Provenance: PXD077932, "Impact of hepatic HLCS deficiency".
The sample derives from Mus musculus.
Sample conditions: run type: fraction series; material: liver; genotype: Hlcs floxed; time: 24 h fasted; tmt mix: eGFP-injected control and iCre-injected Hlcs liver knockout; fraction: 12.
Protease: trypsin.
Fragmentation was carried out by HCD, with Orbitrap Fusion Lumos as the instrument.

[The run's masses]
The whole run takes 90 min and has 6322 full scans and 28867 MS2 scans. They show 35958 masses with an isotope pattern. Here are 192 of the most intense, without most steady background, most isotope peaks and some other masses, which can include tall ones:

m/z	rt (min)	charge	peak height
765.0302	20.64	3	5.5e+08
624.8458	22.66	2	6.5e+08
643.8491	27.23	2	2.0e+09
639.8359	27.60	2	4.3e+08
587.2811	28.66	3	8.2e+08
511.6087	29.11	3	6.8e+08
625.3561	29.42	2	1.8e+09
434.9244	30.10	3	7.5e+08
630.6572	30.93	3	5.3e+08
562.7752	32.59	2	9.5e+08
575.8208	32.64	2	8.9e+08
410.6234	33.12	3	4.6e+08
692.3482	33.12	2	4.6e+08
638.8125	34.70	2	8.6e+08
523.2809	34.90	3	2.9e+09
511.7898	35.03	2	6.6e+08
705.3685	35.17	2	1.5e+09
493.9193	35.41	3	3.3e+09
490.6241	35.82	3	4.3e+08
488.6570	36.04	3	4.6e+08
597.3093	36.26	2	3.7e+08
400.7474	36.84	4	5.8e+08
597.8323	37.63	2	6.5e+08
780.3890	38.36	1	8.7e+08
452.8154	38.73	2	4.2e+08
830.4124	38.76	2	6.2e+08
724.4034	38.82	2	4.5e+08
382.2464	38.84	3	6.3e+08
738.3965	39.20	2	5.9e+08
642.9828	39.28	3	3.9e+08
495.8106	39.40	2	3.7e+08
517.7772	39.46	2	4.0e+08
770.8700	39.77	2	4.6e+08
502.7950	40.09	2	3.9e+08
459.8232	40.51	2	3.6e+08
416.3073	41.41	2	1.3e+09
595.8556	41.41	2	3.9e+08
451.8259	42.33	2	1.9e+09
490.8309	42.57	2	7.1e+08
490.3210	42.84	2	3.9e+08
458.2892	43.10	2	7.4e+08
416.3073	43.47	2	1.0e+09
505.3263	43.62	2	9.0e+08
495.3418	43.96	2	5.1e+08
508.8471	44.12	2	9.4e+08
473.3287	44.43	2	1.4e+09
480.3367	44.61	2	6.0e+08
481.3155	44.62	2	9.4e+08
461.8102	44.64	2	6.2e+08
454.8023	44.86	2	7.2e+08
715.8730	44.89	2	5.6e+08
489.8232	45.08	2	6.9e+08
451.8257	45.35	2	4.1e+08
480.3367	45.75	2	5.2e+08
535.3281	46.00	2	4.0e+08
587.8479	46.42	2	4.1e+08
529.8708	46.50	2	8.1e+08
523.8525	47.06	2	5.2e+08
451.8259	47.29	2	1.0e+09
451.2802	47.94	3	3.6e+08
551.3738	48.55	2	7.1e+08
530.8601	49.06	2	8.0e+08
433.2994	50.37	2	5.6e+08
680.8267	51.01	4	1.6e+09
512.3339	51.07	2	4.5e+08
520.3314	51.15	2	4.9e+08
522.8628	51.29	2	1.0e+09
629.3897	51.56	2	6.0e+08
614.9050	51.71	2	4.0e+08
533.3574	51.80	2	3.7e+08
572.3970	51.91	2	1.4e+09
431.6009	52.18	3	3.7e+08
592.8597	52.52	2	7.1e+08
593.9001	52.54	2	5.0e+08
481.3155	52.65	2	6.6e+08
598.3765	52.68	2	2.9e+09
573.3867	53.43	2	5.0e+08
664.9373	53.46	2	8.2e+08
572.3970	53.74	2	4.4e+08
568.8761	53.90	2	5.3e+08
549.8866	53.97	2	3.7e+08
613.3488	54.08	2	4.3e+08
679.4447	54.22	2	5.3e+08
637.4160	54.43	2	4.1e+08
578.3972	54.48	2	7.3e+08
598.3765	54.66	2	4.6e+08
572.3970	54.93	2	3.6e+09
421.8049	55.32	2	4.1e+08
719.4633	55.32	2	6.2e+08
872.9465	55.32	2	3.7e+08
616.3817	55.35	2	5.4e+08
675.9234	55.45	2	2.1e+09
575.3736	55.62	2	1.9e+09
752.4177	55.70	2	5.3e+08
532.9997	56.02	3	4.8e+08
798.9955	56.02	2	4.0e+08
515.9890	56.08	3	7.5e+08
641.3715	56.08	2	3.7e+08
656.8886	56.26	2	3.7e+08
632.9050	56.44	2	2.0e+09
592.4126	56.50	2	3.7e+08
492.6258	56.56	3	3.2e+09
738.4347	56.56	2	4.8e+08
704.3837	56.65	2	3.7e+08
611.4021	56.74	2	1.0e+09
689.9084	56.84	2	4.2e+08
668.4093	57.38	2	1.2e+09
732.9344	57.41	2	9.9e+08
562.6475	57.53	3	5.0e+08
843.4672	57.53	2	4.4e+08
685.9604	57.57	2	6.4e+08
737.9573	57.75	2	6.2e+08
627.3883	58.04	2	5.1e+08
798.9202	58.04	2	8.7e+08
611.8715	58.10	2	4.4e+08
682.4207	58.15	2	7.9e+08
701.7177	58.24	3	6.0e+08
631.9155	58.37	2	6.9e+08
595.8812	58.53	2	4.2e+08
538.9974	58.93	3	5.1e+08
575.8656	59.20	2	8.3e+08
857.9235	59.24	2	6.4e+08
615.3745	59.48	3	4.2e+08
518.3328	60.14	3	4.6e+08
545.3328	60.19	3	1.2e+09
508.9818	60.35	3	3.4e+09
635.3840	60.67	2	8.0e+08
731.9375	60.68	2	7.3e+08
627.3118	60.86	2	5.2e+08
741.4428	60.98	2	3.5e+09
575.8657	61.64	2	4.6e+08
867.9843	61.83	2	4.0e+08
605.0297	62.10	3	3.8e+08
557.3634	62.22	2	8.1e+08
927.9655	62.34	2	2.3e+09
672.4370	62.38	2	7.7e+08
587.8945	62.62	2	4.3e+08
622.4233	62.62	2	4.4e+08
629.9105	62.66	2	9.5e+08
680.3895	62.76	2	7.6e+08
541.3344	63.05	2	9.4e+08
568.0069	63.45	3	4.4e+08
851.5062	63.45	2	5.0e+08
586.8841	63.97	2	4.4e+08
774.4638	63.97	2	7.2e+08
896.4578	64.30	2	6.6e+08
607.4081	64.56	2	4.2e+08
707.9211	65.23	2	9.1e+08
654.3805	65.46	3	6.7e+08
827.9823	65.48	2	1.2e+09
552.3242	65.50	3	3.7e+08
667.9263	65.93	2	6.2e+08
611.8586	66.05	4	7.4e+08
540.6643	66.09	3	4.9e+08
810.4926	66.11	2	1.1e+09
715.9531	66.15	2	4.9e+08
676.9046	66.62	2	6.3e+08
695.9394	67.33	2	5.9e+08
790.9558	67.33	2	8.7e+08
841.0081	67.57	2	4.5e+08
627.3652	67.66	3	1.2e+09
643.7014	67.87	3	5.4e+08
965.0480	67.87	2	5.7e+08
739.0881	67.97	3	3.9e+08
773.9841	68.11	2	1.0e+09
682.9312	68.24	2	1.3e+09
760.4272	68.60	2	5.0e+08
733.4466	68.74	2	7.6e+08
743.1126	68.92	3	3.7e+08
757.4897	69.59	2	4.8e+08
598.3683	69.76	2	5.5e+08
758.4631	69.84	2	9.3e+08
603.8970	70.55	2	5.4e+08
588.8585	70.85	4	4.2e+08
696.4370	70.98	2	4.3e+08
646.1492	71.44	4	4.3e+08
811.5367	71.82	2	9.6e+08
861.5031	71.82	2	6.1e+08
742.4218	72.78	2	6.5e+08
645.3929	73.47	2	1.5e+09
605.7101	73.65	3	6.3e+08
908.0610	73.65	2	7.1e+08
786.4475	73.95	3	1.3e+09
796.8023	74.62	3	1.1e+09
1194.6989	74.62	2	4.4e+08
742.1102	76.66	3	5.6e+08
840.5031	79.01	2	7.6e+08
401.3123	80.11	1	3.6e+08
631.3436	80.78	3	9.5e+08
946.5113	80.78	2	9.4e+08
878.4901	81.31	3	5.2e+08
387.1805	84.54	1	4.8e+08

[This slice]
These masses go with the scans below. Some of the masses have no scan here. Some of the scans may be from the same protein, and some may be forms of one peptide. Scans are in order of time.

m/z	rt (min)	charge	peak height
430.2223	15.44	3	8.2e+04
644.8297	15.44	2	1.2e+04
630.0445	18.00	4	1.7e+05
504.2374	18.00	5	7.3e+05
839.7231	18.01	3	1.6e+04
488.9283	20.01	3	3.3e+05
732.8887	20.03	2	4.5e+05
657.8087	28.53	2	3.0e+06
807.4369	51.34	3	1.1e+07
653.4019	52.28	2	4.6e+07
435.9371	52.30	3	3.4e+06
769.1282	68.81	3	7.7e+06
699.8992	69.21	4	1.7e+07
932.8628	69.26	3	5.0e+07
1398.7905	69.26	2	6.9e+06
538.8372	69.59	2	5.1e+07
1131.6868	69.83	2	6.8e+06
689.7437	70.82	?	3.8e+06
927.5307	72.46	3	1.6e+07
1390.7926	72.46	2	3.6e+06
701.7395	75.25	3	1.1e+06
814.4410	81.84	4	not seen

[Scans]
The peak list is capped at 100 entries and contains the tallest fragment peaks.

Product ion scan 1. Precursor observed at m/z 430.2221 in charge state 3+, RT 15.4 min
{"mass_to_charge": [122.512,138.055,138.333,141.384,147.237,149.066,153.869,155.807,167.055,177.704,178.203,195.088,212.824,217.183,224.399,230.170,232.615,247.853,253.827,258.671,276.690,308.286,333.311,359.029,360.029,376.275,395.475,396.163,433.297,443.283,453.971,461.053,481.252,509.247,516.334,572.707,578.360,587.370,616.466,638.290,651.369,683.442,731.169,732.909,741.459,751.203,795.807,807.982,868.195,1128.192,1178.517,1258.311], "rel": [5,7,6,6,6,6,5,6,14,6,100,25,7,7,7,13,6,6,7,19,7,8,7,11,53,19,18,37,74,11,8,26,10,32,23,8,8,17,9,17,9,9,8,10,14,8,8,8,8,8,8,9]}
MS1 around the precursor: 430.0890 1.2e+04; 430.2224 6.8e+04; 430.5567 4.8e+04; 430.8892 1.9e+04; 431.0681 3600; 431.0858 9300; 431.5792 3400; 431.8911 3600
Likeliest peptide: HGSNLEAM(ox)GK(tmt) 0.99
Source protein: Acetyl-CoA acetyltransferase, cytosolic (Acat2, Q8CAY6)
Fragment assignments: {"b2": 195.088, "whole tag": 230.170, "y1": 376.275, "b4": 396.163, "y2": 433.297, "a5": 481.252, "b5": 509.247, "y3-CH4SO": 516.334, "y4-CH4SO": 587.370, "b6": 638.290, "y4": 651.369}

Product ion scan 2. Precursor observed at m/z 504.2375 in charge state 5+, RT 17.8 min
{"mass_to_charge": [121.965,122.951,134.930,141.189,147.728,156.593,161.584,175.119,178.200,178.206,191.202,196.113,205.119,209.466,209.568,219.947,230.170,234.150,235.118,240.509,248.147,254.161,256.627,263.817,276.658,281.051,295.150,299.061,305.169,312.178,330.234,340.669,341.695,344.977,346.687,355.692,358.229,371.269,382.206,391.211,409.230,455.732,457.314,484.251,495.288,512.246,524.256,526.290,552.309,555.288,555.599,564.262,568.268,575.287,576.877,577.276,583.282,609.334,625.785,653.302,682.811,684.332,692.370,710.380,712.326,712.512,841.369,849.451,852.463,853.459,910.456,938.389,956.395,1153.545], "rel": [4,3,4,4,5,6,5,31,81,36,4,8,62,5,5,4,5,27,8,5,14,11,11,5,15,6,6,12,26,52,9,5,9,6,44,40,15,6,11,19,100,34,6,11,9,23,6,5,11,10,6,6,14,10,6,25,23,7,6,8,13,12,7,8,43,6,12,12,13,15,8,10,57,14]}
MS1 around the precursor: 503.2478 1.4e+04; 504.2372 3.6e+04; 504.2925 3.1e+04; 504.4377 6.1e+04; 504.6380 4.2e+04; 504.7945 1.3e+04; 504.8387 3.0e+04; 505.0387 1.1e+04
Likeliest peptide: (tmt)-GAHGGTAEQDPREEAEEDPHR 0.99
Source protein: Band 4.1-like protein 2 (Epb41l2, O70318)
Fragment assignments: {"y2++": 156.593, "y1": 175.119, "y3++": 205.119, "whole tag": 230.170, "internal PH": 235.118, "b3++": 248.147, "internal PR": 254.161, "b4++": 276.658, "y2-NH3": 295.150, "b5++": 305.169, "y2": 312.178, "a2": 330.234, "b6-H2O++": 346.687, "b6++": 355.692, "b2": 358.229, "b7-H2O++": 382.206, "b7++": 391.211, "y3": 409.230, "b8++": 455.732, "b3": 495.288, "internal PREE": 512.246, "y4": 524.256, "b4": 552.309, "b14+++": 555.599, "b10-H2O++": 568.268, "b10++": 577.276, "internal PREEA": 583.282, "b5": 609.334, "y5": 653.302, "y11++": 682.811, "b6-H2O": 692.370, "b6": 710.380, "internal PREEAE": 712.326, "b8": 910.456, "b10": 1153.545}

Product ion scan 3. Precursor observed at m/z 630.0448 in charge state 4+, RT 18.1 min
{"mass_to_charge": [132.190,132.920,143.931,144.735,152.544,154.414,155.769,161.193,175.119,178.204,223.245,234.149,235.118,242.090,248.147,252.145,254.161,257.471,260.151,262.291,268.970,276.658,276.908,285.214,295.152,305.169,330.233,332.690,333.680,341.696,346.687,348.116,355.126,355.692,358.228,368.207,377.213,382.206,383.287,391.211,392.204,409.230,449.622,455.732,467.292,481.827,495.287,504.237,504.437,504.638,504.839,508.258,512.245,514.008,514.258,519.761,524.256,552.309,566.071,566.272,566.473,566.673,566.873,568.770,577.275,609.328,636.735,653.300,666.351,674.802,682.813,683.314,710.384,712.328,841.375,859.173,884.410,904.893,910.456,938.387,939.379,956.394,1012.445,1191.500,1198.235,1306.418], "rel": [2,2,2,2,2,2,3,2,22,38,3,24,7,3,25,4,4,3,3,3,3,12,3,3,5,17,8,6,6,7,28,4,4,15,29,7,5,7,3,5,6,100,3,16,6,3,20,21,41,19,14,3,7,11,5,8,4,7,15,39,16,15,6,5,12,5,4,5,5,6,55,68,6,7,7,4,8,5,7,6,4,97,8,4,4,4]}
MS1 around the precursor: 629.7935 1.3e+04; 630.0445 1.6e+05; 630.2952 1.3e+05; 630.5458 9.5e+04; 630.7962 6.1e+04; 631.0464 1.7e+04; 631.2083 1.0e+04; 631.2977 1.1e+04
The same neutral mass as scan 2, at another charge and at about the same time. Recurring here: scan 2's b8, b8++, b10++, y1, y3, y4, y5 and y11++.
Likeliest peptide: (tmt)-GAHGGTAEQDPREEAEEDPHR 0.99
Source protein: Band 4.1-like protein 2 (Epb41l2, O70318)
Fragment assignments: {"y1": 175.119, "internal PH": 235.118, "b3++": 248.147, "internal PR": 254.161, "b4++": 276.658, "y2-NH3": 295.152, "b5++": 305.169, "a2": 330.233, "b6-H2O++": 346.687, "b6++": 355.692, "b2": 358.228, "b7-H2O++": 382.206, "b7++": 391.211, "y3-NH3": 392.204, "y3": 409.230, "b8++": 455.732, "a3": 467.292, "b3": 495.287, "internal PREE": 512.245, "b9++": 519.761, "y4": 524.256, "b4": 552.309, "b10++": 577.275, "b5": 609.328, "y5": 653.300, "y11++": 682.813, "y11++ 13C": 683.314, "b6": 710.384, "internal PREEAE": 712.328, "b8": 910.456}

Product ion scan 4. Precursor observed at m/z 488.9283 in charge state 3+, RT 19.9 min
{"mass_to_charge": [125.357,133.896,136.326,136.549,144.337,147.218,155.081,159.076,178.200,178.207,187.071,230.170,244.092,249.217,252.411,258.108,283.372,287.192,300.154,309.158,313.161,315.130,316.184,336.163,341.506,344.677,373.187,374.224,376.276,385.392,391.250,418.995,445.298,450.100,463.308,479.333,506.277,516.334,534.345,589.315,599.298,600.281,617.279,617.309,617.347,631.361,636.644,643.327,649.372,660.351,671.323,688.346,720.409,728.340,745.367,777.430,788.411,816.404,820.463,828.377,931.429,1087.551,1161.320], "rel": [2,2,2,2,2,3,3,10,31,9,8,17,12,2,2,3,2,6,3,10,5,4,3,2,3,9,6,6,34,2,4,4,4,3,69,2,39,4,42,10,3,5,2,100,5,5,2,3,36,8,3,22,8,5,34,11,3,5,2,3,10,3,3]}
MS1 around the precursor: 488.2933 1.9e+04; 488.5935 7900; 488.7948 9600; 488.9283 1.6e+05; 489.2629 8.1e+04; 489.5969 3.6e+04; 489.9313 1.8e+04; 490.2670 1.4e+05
Likeliest peptide: (tmt)-GSDQAGADASK(tmt) 0.99
Source protein: Band 4.1-like protein 2 (Epb41l2, O70318)
Fragment assignments: {"internal AS": 159.076, "internal AD": 187.071, "whole tag": 230.170, "internal DQ": 244.092, "internal ADA": 258.108, "b1": 287.192, "internal DQA": 315.130, "y4-H2O++": 316.184, "b2": 374.224, "y1": 376.276, "y2-H2O": 445.298, "y2": 463.308, "y3-H2O": 516.334, "y3": 534.345, "a4": 589.315, "b4-H2O": 599.298, "b4-NH3": 600.281, "b4": 617.309, "y4-H2O": 631.361, "y4": 649.372, "a5": 660.351, "b5-NH3": 671.323, "b5": 688.346, "y5": 720.409, "b6-NH3": 728.340, "b6": 745.367, "y6": 777.430, "a7": 788.411, "b7": 816.404, "b8": 931.429}

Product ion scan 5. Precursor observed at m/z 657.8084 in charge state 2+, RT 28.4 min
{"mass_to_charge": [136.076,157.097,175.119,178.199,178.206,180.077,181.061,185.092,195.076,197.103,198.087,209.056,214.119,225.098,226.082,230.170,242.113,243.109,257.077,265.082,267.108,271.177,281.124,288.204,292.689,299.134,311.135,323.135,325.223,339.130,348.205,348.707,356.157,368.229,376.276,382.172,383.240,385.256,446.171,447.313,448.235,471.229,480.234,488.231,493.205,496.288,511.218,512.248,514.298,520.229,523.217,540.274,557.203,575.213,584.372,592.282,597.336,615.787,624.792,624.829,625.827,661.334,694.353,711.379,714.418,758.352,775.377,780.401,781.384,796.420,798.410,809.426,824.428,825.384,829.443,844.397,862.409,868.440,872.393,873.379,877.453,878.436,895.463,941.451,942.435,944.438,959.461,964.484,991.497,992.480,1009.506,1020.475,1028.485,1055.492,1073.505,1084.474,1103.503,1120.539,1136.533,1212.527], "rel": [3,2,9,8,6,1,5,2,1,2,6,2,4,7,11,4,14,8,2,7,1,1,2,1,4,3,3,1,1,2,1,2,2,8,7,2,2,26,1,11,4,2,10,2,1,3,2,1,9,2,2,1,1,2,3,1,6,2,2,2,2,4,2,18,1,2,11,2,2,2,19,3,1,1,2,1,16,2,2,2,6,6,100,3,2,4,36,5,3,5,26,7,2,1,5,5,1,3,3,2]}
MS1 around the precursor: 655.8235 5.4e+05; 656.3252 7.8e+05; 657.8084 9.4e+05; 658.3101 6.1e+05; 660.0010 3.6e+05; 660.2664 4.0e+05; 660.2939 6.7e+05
Likeliest peptide: (ac)-AQNPSNM(ox)EPLR 0.99
Source protein: Sulfotransferase (Sult1a1, E9QNL5)
Fragment assignments: {"y1": 175.119, "a2": 214.119, "b2": 242.113, "y2-NH3": 271.177, "internal NPS-H2O": 281.124, "y2": 288.204, "internal NPS": 299.134, "b3-NH3": 339.130, "b3": 356.157, "y3-NH3": 368.229, "y3": 385.256, "internal PSNM(ox)": 446.171, "y8-CH4SO++": 448.235, "y8-H2O++": 471.229, "y8++": 480.234, "y4-H2O": 496.288, "y4": 514.298, "b5-NH3": 523.217, "internal PSNM(ox)E": 575.213, "y10-H2O++": 592.282, "y5-CH4SO": 597.336, "y5": 661.334, "y6-CH4SO": 711.379, "y6-NH3": 758.352, "y6": 775.377, "y7-CH4SO": 798.410, "y7-H2O": 844.397, "y7": 862.409, "y8-CH4SO": 895.463, "y8-H2O": 941.451, "y8-NH3": 942.435, "y8": 959.461, "y9-CH4SO": 1009.506, "y9-H2O": 1055.492, "y9": 1073.505}

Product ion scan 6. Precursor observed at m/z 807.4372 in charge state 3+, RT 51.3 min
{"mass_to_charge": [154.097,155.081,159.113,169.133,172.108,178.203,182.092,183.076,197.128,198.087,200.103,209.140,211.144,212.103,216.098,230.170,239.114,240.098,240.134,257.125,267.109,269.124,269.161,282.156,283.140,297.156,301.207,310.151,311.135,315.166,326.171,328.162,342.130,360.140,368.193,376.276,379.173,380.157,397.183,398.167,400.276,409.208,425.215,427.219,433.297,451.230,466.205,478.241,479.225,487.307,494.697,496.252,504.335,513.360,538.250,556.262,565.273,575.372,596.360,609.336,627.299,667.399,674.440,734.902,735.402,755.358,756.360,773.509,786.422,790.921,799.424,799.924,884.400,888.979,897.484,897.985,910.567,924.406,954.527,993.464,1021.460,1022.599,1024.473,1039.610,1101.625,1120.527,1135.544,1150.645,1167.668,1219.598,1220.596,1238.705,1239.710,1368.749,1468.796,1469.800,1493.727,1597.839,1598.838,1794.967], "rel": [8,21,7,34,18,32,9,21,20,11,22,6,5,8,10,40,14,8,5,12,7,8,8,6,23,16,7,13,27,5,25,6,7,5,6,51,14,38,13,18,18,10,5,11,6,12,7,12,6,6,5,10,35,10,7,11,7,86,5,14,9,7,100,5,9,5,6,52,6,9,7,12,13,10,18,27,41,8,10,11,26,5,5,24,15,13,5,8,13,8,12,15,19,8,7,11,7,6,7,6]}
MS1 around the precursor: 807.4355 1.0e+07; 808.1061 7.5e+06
Likeliest peptide: QAGASVLPVETEAQEHVVAQK(tmt) 0.99
Source protein: Band 4.1-like protein 2 (Epb41l2, O70318)
Fragment assignments: {"internal PV-CO": 169.133, "a2": 172.108, "b2-H2O": 182.092, "b2-NH3": 183.076, "internal PV": 197.128, "internal GAS-H2O": 198.087, "b2": 200.103, "internal LP": 211.144, "internal GAS": 216.098, "whole tag": 230.170, "b3-H2O": 239.114, "b3-NH3": 240.098, "b3": 257.125, "internal EH": 267.109, "b4-H2O": 310.151, "b4-NH3": 311.135, "internal GASV": 315.166, "internal PVE": 326.171, "b4": 328.162, "internal ETE-H2O": 342.130, "internal ETE": 360.140, "y1": 376.276, "b5-H2O": 397.183, "b5-NH3": 398.167, "internal PVET": 427.219, "internal AQEH": 466.205, "y2-NH3": 487.307, "b6-H2O": 496.252, "y2": 504.335, "internal PVETE": 556.262, "y3": 575.372, "b7-H2O": 609.336, "internal PVETEA": 627.299, "y4": 674.440, "y11++": 734.902, "y11++ 13C": 735.402, "y5": 773.509, "y12++": 799.424, "y12++ 13C": 799.924, "y14-NH3++": 888.979, "y14++": 897.484, "y14++ 13C": 897.985, "y6": 910.567, "y7": 1039.610, "y8-NH3": 1150.645, "y8": 1167.668, "y9": 1238.705, "y9 13C": 1239.710, "y11": 1468.796, "y11 13C": 1469.800, "y12": 1597.839, "y12 13C": 1598.838}

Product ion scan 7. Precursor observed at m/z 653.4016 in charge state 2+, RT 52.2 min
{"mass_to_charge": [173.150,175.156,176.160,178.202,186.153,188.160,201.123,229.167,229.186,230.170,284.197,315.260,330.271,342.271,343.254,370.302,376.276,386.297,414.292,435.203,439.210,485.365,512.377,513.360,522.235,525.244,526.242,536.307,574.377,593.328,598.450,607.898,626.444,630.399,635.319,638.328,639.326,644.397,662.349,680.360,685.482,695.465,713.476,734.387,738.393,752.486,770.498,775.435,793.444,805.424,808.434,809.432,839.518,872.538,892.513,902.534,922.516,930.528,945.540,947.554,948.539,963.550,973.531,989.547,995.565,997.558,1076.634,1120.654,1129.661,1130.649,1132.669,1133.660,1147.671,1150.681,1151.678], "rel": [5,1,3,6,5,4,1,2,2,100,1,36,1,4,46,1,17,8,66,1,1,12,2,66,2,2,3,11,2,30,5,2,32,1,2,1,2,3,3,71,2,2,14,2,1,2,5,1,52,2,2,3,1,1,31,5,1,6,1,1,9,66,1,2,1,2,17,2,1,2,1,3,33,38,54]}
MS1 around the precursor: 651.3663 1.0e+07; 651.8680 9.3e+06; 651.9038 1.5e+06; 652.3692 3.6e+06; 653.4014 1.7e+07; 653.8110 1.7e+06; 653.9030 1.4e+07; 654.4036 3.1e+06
Likeliest peptide: (tmt)-IAVISGC(cam)K(tmt) 0.99
Source protein: Carboxylesterase 1E (Ces1e, Q64176)
Fragment assignments: {"internal IS": 201.123, "whole tag": 230.170, "internal AVI": 284.197, "a1": 315.260, "b1": 343.254, "y1": 376.276, "a2": 386.297, "b2": 414.292, "a3": 485.365, "b3": 513.360, "y2": 536.307, "y3": 593.328, "a4": 598.450, "b4": 626.444, "prec-H2O++": 644.397, "y4-H2O": 662.349, "y4": 680.360, "a5": 685.482, "b5-H2O": 695.465, "b5": 713.476, "b6-H2O": 752.486, "b6": 770.498, "y5-H2O": 775.435, "y5": 793.444, "y6": 892.513, "a7": 902.534, "b7": 930.528, "y7-H2O": 945.540, "y7": 963.550}

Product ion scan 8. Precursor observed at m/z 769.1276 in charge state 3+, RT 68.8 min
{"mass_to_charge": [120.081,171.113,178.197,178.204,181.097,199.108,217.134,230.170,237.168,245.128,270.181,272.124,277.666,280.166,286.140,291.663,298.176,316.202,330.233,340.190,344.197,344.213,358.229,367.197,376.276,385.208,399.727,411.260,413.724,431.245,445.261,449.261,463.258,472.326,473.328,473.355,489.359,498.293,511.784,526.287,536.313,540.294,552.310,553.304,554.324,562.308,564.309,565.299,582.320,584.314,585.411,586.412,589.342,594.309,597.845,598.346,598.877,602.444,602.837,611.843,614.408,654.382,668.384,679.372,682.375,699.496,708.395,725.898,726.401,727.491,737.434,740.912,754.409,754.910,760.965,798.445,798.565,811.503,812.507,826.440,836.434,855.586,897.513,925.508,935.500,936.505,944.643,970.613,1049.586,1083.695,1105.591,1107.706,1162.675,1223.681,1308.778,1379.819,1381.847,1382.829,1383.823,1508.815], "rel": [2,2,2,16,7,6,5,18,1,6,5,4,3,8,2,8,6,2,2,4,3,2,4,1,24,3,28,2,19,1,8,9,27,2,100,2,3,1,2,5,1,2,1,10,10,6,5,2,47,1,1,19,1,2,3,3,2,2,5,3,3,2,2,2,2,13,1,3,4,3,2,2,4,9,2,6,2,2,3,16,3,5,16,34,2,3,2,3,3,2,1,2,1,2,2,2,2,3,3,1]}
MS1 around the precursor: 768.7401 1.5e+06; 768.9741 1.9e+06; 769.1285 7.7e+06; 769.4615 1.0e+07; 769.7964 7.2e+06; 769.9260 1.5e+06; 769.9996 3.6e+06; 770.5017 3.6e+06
Likeliest peptide: (tmt)-QSHPFVPTVLDGVLLPK(tmt) 0.99
Source protein: Carboxylesterase 1E (Ces1e, Q64176)
Fragment assignments: {"imm(F)": 120.081, "internal PT-CO": 171.113, "internal PT-H2O": 181.097, "internal PT": 199.108, "internal PF-CO": 217.134, "whole tag": 230.170, "y2++": 237.168, "internal PF": 245.128, "internal GVL": 270.181, "internal DGV": 272.124, "internal VPT-H2O": 280.166, "internal LDG": 286.140, "b3++": 291.663, "internal VPT": 298.176, "a1": 330.233, "b4++": 340.190, "internal PFV": 344.197, "b1": 358.229, "y1": 376.276, "internal VLDG": 385.208, "internal PTVL": 411.260, "b5++": 413.724, "b2": 445.261, "b6++": 463.258, "y2": 473.328, "b7++": 511.784, "internal PTVLD": 526.287, "b8-H2O++": 553.304, "a3": 554.324, "b8++": 562.308, "b3-H2O": 564.309, "b3": 582.320, "y3": 586.412, "b9-H2O++": 602.837, "b9++": 611.843, "b10++": 668.384, "b4": 679.372, "y4": 699.496, "b11++": 725.898, "b11++ 13C": 726.401, "b12++": 754.409, "a5": 798.445, "y5": 798.565, "b5": 826.440, "y6": 855.586, "a6": 897.513, "b6": 925.508, "y7": 970.613, "y8": 1083.695, "b8-H2O": 1105.591}

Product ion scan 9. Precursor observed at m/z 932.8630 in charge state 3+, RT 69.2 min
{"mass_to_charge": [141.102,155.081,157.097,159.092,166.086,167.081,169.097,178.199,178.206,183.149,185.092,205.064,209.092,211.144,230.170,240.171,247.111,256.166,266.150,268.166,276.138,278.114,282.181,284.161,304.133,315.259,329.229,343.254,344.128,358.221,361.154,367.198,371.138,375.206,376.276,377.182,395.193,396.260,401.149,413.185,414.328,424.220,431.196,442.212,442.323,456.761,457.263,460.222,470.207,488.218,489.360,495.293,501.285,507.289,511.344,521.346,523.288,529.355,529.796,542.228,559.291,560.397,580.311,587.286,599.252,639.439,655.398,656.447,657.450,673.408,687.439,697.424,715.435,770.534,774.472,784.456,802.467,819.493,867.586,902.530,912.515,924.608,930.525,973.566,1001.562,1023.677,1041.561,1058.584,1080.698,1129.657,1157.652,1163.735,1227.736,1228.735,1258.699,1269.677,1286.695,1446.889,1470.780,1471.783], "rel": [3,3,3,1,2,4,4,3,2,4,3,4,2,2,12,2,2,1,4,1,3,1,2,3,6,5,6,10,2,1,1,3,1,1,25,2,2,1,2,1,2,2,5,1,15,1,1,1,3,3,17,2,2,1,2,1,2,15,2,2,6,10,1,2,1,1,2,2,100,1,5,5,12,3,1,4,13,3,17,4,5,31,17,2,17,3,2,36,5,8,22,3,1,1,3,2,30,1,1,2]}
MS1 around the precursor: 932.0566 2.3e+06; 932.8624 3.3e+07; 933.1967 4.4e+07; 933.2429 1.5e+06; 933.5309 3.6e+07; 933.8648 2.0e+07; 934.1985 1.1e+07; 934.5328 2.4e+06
Likeliest peptide: (tmt)-IVSWSQAGVEPSVM(ox)GVGPIPAIK(tmt) 0.99
Source protein: Acetyl-CoA acetyltransferase, cytosolic (Acat2, Q8CAY6)
Fragment assignments: {"internal PA-CO": 141.102, "internal GP": 155.081, "internal GV": 157.097, "imm(W)": 159.092, "internal PS-H2O": 167.081, "internal PA": 169.097, "internal PI-CO": 183.149, "internal PS": 185.092, "internal M(ox)G": 205.064, "internal PI": 211.144, "whole tag": 230.170, "internal VM(ox)": 247.111, "internal PSV-H2O": 266.150, "internal GPI": 268.166, "internal IPA": 282.181, "internal PSV": 284.161, "internal VM(ox)G": 304.133, "a1": 315.259, "y4++": 329.229, "b1": 343.254, "internal M(ox)GVG": 361.154, "y1": 376.276, "a2": 414.328, "internal PSVM(ox)": 431.196, "b2": 442.323, "internal VSWS": 460.222, "internal PSVM(ox)G": 488.218, "y2": 489.360, "b3-H2O": 511.344, "b3": 529.355, "y3": 560.397, "internal PSVM(ox)GV": 587.286, "y4-H2O": 639.439, "y4": 657.450, "a4": 687.439, "b4-H2O": 697.424, "b4": 715.435, "y5": 770.534, "a5": 774.472, "b5-H2O": 784.456, "b5": 802.467, "y6": 867.586, "a6": 902.530, "b6-H2O": 912.515, "y7": 924.608, "b6": 930.525, "a7": 973.566, "b7": 1001.562, "y8": 1023.677, "b8": 1058.584, "y9": 1080.698, "a9": 1129.657, "b9": 1157.652, "y10-CH4SO": 1163.735, "y10": 1227.736, "y10 13C": 1228.735, "a10": 1258.699, "b10-NH3": 1269.677, "b10": 1286.695, "y13-CH4SO": 1446.889, "b12": 1470.780, "b12 13C": 1471.783}

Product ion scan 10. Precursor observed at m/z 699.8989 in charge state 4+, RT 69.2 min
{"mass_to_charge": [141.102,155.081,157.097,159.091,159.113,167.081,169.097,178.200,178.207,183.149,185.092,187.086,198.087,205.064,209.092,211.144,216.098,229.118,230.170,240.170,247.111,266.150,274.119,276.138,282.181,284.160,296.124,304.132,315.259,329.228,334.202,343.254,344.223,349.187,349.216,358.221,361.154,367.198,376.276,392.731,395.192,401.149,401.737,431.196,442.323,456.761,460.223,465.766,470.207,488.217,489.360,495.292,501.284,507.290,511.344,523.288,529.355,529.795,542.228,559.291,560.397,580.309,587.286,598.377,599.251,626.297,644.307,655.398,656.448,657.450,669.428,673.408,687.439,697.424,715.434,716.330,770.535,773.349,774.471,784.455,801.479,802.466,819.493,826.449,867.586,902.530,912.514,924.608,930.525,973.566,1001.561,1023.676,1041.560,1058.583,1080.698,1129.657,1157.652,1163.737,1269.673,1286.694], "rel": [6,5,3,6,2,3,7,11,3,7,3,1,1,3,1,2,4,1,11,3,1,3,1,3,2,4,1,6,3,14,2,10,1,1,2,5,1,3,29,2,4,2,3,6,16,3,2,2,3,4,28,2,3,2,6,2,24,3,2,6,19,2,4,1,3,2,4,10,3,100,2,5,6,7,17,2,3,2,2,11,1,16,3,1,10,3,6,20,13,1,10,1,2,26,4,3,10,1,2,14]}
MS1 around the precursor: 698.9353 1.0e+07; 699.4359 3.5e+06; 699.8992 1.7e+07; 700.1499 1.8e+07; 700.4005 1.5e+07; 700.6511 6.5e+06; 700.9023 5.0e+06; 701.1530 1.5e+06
The same neutral mass as scan 9, in a different charge state and at about the same time. Shared peaks include that scan's y3, y4, y4++, y5, y6, y7, y8 and y9.
Likeliest peptide: (tmt)-IVSWSQAGVEPSVM(ox)GVGPIPAIK(tmt) 0.99
Source protein: Acetyl-CoA acetyltransferase, cytosolic (Acat2, Q8CAY6)
Fragment assignments: {"internal PA-CO": 141.102, "internal GP": 155.081, "internal GV": 157.097, "imm(W)": 159.091, "internal PS-H2O": 167.081, "internal PA": 169.097, "internal PI-CO": 183.149, "internal PS": 185.092, "internal SQ-H2O": 198.087, "internal M(ox)G": 205.064, "internal PI": 211.144, "internal SQ": 216.098, "internal VE": 229.118, "whole tag": 230.170, "internal VM(ox)": 247.111, "internal PSV-H2O": 266.150, "internal SW": 274.119, "internal IPA": 282.181, "internal PSV": 284.160, "internal VM(ox)G": 304.132, "a1": 315.259, "y4++": 329.228, "b1": 343.254, "internal SWS": 361.154, "y1": 376.276, "internal PSVM(ox)": 431.196, "b2": 442.323, "internal VSWS": 460.223, "internal PSVM(ox)G": 488.217, "y2": 489.360, "b3-H2O": 511.344, "b3": 529.355, "y3": 560.397, "internal PSVM(ox)GV": 587.286, "y4": 657.450, "a4": 687.439, "b4-H2O": 697.424, "b4": 715.434, "y5": 770.535, "a5": 774.471, "b5-H2O": 784.455, "b5": 802.466, "y6": 867.586, "a6": 902.530, "b6-H2O": 912.514, "y7": 924.608, "b6": 930.525, "a7": 973.566, "b7": 1001.561, "y8": 1023.676, "b8": 1058.583, "y9": 1080.698, "a9": 1129.657, "b9": 1157.652, "y10-CH4SO": 1163.737, "b10-NH3": 1269.673, "b10": 1286.694}

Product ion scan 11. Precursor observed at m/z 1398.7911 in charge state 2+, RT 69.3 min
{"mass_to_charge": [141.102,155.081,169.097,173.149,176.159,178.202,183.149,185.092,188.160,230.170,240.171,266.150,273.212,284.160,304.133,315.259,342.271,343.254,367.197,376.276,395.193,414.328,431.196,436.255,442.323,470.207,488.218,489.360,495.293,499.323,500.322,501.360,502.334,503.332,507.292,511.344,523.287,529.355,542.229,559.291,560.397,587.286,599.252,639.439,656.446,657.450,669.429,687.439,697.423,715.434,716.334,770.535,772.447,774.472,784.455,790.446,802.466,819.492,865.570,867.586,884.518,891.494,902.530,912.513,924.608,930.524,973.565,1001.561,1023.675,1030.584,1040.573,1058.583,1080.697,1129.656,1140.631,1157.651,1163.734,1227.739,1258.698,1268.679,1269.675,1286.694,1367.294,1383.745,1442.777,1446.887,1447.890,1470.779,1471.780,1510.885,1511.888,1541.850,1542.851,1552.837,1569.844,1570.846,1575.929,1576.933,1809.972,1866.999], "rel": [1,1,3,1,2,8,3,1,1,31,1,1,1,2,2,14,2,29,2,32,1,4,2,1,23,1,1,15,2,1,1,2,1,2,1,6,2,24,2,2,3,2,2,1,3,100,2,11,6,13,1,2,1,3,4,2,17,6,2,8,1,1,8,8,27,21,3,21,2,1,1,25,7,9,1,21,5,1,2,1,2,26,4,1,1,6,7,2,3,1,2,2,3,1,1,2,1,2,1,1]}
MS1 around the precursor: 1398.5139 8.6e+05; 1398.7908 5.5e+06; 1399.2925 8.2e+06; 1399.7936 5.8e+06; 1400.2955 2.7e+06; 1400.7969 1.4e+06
The same neutral mass as scan 9, in a different charge state and at about the same time. Shared peaks include scan 9's y3, y4, y5, y6, y7, y8, y9 and y10.
Likeliest peptide: (tmt)-IVSWSQAGVEPSVM(ox)GVGPIPAIK(tmt) 0.99
Source protein: Acetyl-CoA acetyltransferase, cytosolic (Acat2, Q8CAY6)
Fragment assignments: {"internal PA-CO": 141.102, "internal GP": 155.081, "internal PA": 169.097, "internal PS": 185.092, "whole tag": 230.170, "internal PSV-H2O": 266.150, "internal PSV": 284.160, "internal VM(ox)G": 304.133, "a1": 315.259, "b1": 343.254, "y1": 376.276, "a2": 414.328, "internal PSVM(ox)": 431.196, "b2": 442.323, "internal PSVM(ox)G": 488.218, "y2": 489.360, "a3": 501.360, "b3-H2O": 511.344, "b3": 529.355, "y3": 560.397, "internal PSVM(ox)GV": 587.286, "y4-H2O": 639.439, "y4": 657.450, "a4": 687.439, "b4-H2O": 697.423, "b4": 715.434, "y5": 770.535, "a5": 774.472, "b5-H2O": 784.455, "b5": 802.466, "y6": 867.586, "a6": 902.530, "b6-H2O": 912.513, "y7": 924.608, "b6": 930.524, "a7": 973.565, "b7": 1001.561, "y8": 1023.675, "a8": 1030.584, "b8-H2O": 1040.573, "b8": 1058.583, "y9": 1080.697, "a9": 1129.656, "b9-NH3": 1140.631, "b9": 1157.651, "y10-CH4SO": 1163.734, "y10": 1227.739, "a10": 1258.698, "b10-H2O": 1268.679, "b10-NH3": 1269.675, "b10": 1286.694, "b11": 1383.745, "a12": 1442.777, "y13-CH4SO": 1446.887, "y13-CH4SO 13C": 1447.890, "b12": 1470.779, "b12 13C": 1471.780, "y13": 1510.885, "y13 13C": 1511.888, "a13": 1541.850, "a13 13C": 1542.851, "b13": 1569.844, "b13 13C": 1570.846, "y14-CH4SO": 1575.929, "y14-CH4SO 13C": 1576.933}

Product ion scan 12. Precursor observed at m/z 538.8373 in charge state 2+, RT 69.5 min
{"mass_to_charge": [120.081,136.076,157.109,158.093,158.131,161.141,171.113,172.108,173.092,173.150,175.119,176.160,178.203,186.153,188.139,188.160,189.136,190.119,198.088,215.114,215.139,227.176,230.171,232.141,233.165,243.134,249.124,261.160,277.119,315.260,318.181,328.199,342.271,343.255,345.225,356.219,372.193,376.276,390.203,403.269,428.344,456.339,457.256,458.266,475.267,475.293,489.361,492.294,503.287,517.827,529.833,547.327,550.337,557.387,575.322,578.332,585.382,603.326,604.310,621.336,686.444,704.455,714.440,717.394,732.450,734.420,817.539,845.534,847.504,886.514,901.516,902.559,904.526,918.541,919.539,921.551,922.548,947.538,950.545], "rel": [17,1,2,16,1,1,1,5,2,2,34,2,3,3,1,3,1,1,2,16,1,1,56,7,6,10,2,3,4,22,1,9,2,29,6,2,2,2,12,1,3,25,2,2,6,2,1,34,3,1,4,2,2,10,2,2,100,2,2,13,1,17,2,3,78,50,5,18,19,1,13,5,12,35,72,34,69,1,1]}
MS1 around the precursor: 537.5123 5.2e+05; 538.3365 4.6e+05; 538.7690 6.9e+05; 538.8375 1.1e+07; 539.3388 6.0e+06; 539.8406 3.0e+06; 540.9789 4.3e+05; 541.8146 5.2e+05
Likeliest peptide: (tmt)-ILEFLGR 0.98
Source protein: Sulfotransferase (Sult1a1, E9QNL5)
Fragment assignments: {"imm(F)": 120.081, "y1-H2O": 157.109, "y1-NH3": 158.093, "internal LG": 171.113, "y1": 175.119, "y2-NH3": 215.114, "internal LE-CO": 215.139, "whole tag": 230.171, "y2": 232.141, "internal FL-CO": 233.165, "internal LE": 243.134, "internal EF-CO": 249.124, "internal FL": 261.160, "internal EF": 277.119, "a1": 315.260, "internal FLG": 318.181, "y3-NH3": 328.199, "b1": 343.255, "y3": 345.225, "internal LEF-H2O": 372.193, "internal LEF": 390.203, "a2": 428.344, "b2": 456.339, "y4-NH3": 475.267, "y4": 492.294, "internal LEFL": 503.287, "prec-H2O++": 529.833, "a3": 557.387, "b3": 585.382, "y5-H2O": 603.326, "y5-NH3": 604.310, "y5": 621.336, "a4": 704.455, "b4-H2O": 714.440, "y6-NH3": 717.394, "b4": 732.450, "y6": 734.420, "a5": 817.539, "b5": 845.534, "b6": 902.559}

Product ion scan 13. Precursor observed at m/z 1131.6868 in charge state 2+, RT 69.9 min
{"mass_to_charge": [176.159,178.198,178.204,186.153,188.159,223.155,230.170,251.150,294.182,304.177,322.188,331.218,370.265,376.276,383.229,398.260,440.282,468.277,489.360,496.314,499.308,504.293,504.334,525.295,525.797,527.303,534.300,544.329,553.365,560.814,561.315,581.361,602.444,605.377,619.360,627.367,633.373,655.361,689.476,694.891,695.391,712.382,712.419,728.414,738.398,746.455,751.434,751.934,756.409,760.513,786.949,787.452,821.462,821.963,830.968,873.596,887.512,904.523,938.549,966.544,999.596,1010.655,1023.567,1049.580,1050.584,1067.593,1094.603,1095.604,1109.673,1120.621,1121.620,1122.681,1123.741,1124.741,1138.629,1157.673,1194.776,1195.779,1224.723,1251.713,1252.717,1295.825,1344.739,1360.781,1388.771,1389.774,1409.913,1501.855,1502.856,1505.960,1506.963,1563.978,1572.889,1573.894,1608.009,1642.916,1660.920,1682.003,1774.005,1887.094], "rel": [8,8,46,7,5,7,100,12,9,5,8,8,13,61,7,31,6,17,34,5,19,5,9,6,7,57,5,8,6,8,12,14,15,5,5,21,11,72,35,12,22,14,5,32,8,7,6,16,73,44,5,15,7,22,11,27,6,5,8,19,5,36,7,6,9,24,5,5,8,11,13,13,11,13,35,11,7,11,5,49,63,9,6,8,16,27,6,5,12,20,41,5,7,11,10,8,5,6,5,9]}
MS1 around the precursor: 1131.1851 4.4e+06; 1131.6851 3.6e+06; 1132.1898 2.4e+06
Likeliest peptide: (tmt)-PAEQTPLTALHLASLIK(tmt) isolated at M+1 0.90
Source protein: Aldehyde dehydrogenase 1A1 (Aldh1a1, P24549)
Fragment assignments: {"internal LH-CO": 223.155, "whole tag": 230.170, "internal LH": 251.150, "internal ALH": 322.188, "a2": 370.265, "y1": 376.276, "internal PLTA": 383.229, "b2": 398.260, "y2": 489.360, "internal PLTAL": 496.314, "a3": 499.308, "b3": 527.303, "y8-H2O++": 553.365, "y3": 602.444, "a4": 627.367, "internal PLTALH": 633.373, "b4": 655.361, "y4": 689.476, "b11++": 694.891, "b11++ 13C": 695.391, "a5": 728.414, "b5-H2O": 738.398, "b12++": 751.434, "b12++ 13C": 751.934, "b5": 756.409, "y5": 760.513, "b13++": 786.949, "b13++ 13C": 787.452, "b14-H2O++": 821.462, "b14-H2O++ 13C": 821.963, "y6": 873.596, "a7": 938.549, "b7": 966.544, "y7": 1010.655, "b8-H2O": 1049.580, "b8-H2O 13C": 1050.584, "b8": 1067.593, "b9-H2O": 1120.621, "b9-H2O 13C": 1121.620, "prec-NH3++": 1122.681, "y8": 1123.741, "y8 13C": 1124.741, "b9": 1138.629, "y9": 1194.776, "y9 13C": 1195.779, "b10": 1251.713, "b10 13C": 1252.717, "y10": 1295.825, "a11": 1360.781, "b11": 1388.771, "b11 13C": 1389.774, "b12": 1501.855, "b12 13C": 1502.856, "y12": 1505.960, "y12 13C": 1506.963, "b13": 1572.889, "b13 13C": 1573.894}

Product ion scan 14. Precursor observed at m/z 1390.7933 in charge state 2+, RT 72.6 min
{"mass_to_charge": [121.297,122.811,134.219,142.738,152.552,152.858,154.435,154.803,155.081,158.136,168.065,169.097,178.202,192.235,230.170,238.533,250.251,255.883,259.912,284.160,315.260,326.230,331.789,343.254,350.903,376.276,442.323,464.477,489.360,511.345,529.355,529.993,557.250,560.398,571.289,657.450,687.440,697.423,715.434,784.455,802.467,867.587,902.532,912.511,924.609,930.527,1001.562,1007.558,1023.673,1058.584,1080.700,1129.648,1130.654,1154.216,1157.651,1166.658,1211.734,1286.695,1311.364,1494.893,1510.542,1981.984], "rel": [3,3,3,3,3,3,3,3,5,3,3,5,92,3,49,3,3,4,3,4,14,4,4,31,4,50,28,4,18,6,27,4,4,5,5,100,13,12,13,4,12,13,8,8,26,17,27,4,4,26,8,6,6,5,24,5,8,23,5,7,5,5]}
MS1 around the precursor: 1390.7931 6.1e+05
Relative to scan 10, this peptide measures about 15.99 Da lighter. The peaks in common include that scan's y1, y2, y3, y4, y6, y7, y8 and y9.
Likeliest peptide: (tmt)-IVSWSQAGVEPSVMGVGPIPAIK(tmt) 0.99
Source protein: Acetyl-CoA acetyltransferase, cytosolic (Acat2, Q8CAY6)
Fragment assignments: {"internal GP": 155.081, "internal PA": 169.097, "whole tag": 230.170, "internal PSV": 284.160, "a1": 315.260, "b1": 343.254, "y1": 376.276, "b2": 442.323, "y2": 489.360, "b3-H2O": 511.345, "b3": 529.355, "y3": 560.398, "internal PSVMGV": 571.289, "y4": 657.450, "a4": 687.440, "b4-H2O": 697.423, "b4": 715.434, "b5-H2O": 784.455, "b5": 802.467, "y6": 867.587, "a6": 902.532, "b6-H2O": 912.511, "y7": 924.609, "b6": 930.527, "b7": 1001.562, "y8": 1023.673, "b8": 1058.584, "y9": 1080.700, "b9": 1157.651, "y10": 1211.734, "b10": 1286.695, "y13": 1494.893}

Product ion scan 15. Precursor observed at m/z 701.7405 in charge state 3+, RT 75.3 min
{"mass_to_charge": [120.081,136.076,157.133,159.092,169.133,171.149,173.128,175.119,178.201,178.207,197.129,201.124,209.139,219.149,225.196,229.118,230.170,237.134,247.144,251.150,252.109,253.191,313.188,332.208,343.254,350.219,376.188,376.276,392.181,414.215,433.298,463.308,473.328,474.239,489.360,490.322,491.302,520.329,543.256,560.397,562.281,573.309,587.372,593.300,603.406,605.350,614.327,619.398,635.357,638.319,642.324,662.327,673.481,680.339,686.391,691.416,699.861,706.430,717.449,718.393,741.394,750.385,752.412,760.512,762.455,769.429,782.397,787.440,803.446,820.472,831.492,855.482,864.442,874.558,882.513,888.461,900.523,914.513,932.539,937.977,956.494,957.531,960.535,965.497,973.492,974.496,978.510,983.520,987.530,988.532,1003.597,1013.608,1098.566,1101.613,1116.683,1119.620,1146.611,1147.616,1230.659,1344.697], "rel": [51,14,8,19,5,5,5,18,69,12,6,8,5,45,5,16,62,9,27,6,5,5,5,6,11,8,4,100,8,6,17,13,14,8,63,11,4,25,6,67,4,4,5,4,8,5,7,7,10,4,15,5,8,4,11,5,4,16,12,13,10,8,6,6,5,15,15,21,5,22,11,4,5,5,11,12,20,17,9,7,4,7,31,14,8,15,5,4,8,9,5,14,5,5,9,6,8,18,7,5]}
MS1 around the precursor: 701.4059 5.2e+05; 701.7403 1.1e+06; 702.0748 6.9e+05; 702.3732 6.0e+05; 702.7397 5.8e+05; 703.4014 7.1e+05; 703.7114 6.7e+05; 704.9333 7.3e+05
Likeliest peptide: VFVEYIHVLENSLALK(tmt) 0.99
Source protein: Major urinary protein 20 (Mup20, Q5FW60)
Fragment assignments: {"imm(F)": 120.081, "imm(Y)": 136.076, "a2": 219.149, "whole tag": 230.170, "b2": 247.144, "internal IHV": 350.219, "internal FVE": 376.188, "y1": 376.276, "internal VEY": 392.181, "internal YIH": 414.215, "y2": 489.360, "internal EYIH": 543.256, "y3": 560.397, "b5": 638.319, "y4": 673.481, "y5": 760.512, "y6": 874.558, "b7": 888.461, "b8": 987.530, "b8 13C": 988.532, "y7": 1003.597, "y8": 1116.683}

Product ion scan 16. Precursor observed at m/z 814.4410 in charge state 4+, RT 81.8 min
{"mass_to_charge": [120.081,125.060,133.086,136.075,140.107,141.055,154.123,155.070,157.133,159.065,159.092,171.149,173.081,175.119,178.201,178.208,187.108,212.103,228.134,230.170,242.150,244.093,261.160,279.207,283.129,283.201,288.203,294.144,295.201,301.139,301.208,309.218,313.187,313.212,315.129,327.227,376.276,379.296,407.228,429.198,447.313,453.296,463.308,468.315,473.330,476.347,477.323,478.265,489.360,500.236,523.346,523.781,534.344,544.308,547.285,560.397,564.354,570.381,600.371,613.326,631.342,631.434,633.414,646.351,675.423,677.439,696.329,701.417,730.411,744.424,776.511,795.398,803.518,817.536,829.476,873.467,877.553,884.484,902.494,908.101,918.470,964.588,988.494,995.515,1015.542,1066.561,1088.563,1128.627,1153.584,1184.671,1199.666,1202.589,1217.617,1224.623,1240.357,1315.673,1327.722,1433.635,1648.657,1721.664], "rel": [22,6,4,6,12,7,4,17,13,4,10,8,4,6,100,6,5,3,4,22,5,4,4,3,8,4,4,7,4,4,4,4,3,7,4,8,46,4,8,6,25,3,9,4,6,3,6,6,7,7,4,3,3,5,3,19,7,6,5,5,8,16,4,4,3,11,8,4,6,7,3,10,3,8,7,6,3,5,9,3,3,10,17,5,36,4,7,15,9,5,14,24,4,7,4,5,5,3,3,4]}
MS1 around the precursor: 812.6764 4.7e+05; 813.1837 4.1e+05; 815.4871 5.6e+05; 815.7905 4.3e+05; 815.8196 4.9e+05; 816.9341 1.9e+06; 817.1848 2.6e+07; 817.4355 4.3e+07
Likeliest peptide: (tmt)-AGWSLEDVDLFEINEAYAALSVAIAK(tmt) isolated at M+1 0.98
Source protein: a variant or close relative of Acetyl-CoA acetyltransferase, cytosolic (Acat2, Q8CAY6)
Fragment assignments: {"imm(F)": 120.081, "imm(Y)": 136.075, "imm(W)": 159.092, "whole tag": 230.170, "b1": 301.208, "internal NEA": 315.129, "y1": 376.276, "y2": 447.313, "b3": 544.308, "y3": 560.397, "b4-H2O": 613.326, "b4": 631.342, "y4": 631.434, "b5": 744.424, "y6": 817.536, "b6": 873.467, "b7": 988.494, "b9": 1202.589, "b10": 1315.673}

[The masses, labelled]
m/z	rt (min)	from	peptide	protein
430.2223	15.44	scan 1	HGSNLEAM(ox)GK(tmt)	Acat2
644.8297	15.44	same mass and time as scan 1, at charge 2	HGSNLEAM(ox)GK(tmt)	Acat2
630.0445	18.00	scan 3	(tmt)-GAHGGTAEQDPREEAEEDPHR	Epb41l2
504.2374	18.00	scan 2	(tmt)-GAHGGTAEQDPREEAEEDPHR	Epb41l2
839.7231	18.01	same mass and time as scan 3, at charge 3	(tmt)-GAHGGTAEQDPREEAEEDPHR	Epb41l2
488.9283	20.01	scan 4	(tmt)-GSDQAGADASK(tmt)	Epb41l2
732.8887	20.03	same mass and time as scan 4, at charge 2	(tmt)-GSDQAGADASK(tmt)	Epb41l2
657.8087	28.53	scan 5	(ac)-AQNPSNM(ox)EPLR	Sult1a1
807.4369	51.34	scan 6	QAGASVLPVETEAQEHVVAQK(tmt)	Epb41l2
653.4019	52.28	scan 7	(tmt)-IAVISGC(cam)K(tmt)	Ces1e
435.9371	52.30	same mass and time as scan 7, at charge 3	(tmt)-IAVISGC(cam)K(tmt)	Ces1e
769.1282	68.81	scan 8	(tmt)-QSHPFVPTVLDGVLLPK(tmt)	Ces1e
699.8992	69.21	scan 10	(tmt)-IVSWSQAGVEPSVM(ox)GVGPIPAIK(tmt)	Acat2
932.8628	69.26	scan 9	(tmt)-IVSWSQAGVEPSVM(ox)GVGPIPAIK(tmt)	Acat2
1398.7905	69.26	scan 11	(tmt)-IVSWSQAGVEPSVM(ox)GVGPIPAIK(tmt)	Acat2
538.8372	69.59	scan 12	(tmt)-ILEFLGR	Sult1a1
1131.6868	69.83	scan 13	(tmt)-PAEQTPLTALHLASLIK(tmt) isolated at M+1	Aldh1a1
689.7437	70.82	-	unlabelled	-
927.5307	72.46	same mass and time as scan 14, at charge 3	(tmt)-IVSWSQAGVEPSVMGVGPIPAIK(tmt)	Acat2
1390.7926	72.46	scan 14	(tmt)-IVSWSQAGVEPSVMGVGPIPAIK(tmt)	Acat2
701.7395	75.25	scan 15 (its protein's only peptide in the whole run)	VFVEYIHVLENSLALK(tmt)	Mup20 (rests on one peptide)
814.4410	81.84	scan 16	(tmt)-AGWSLEDVDLFEINEAYAALSVAIAK(tmt) isolated at M+1	a variant or close relative of Acat2

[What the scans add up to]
- Scans 1, 9, 10, 11, 14 and 16: 3 peptides of Acetyl-CoA acetyltransferase, cytosolic (Acat2, Q8CAY6) or of its close relatives.
- Scans 2, 3, 4 and 6: 3 peptides of Band 4.1-like protein 2 (Epb41l2, O70318). These scans cover residues 14-24, 785-805 and 811-831 of its 988 residues.
- Scans 5 and 12: 2 peptides of Sulfotransferase (Sult1a1, E9QNL5). These scans cover residues 2-12 and 210-216 of its 298 residues.
- Scans 7 and 8: 2 peptides of Carboxylesterase 1E (Ces1e, Q64176). These scans cover residues 268-275 and 314-330 of its 562 residues.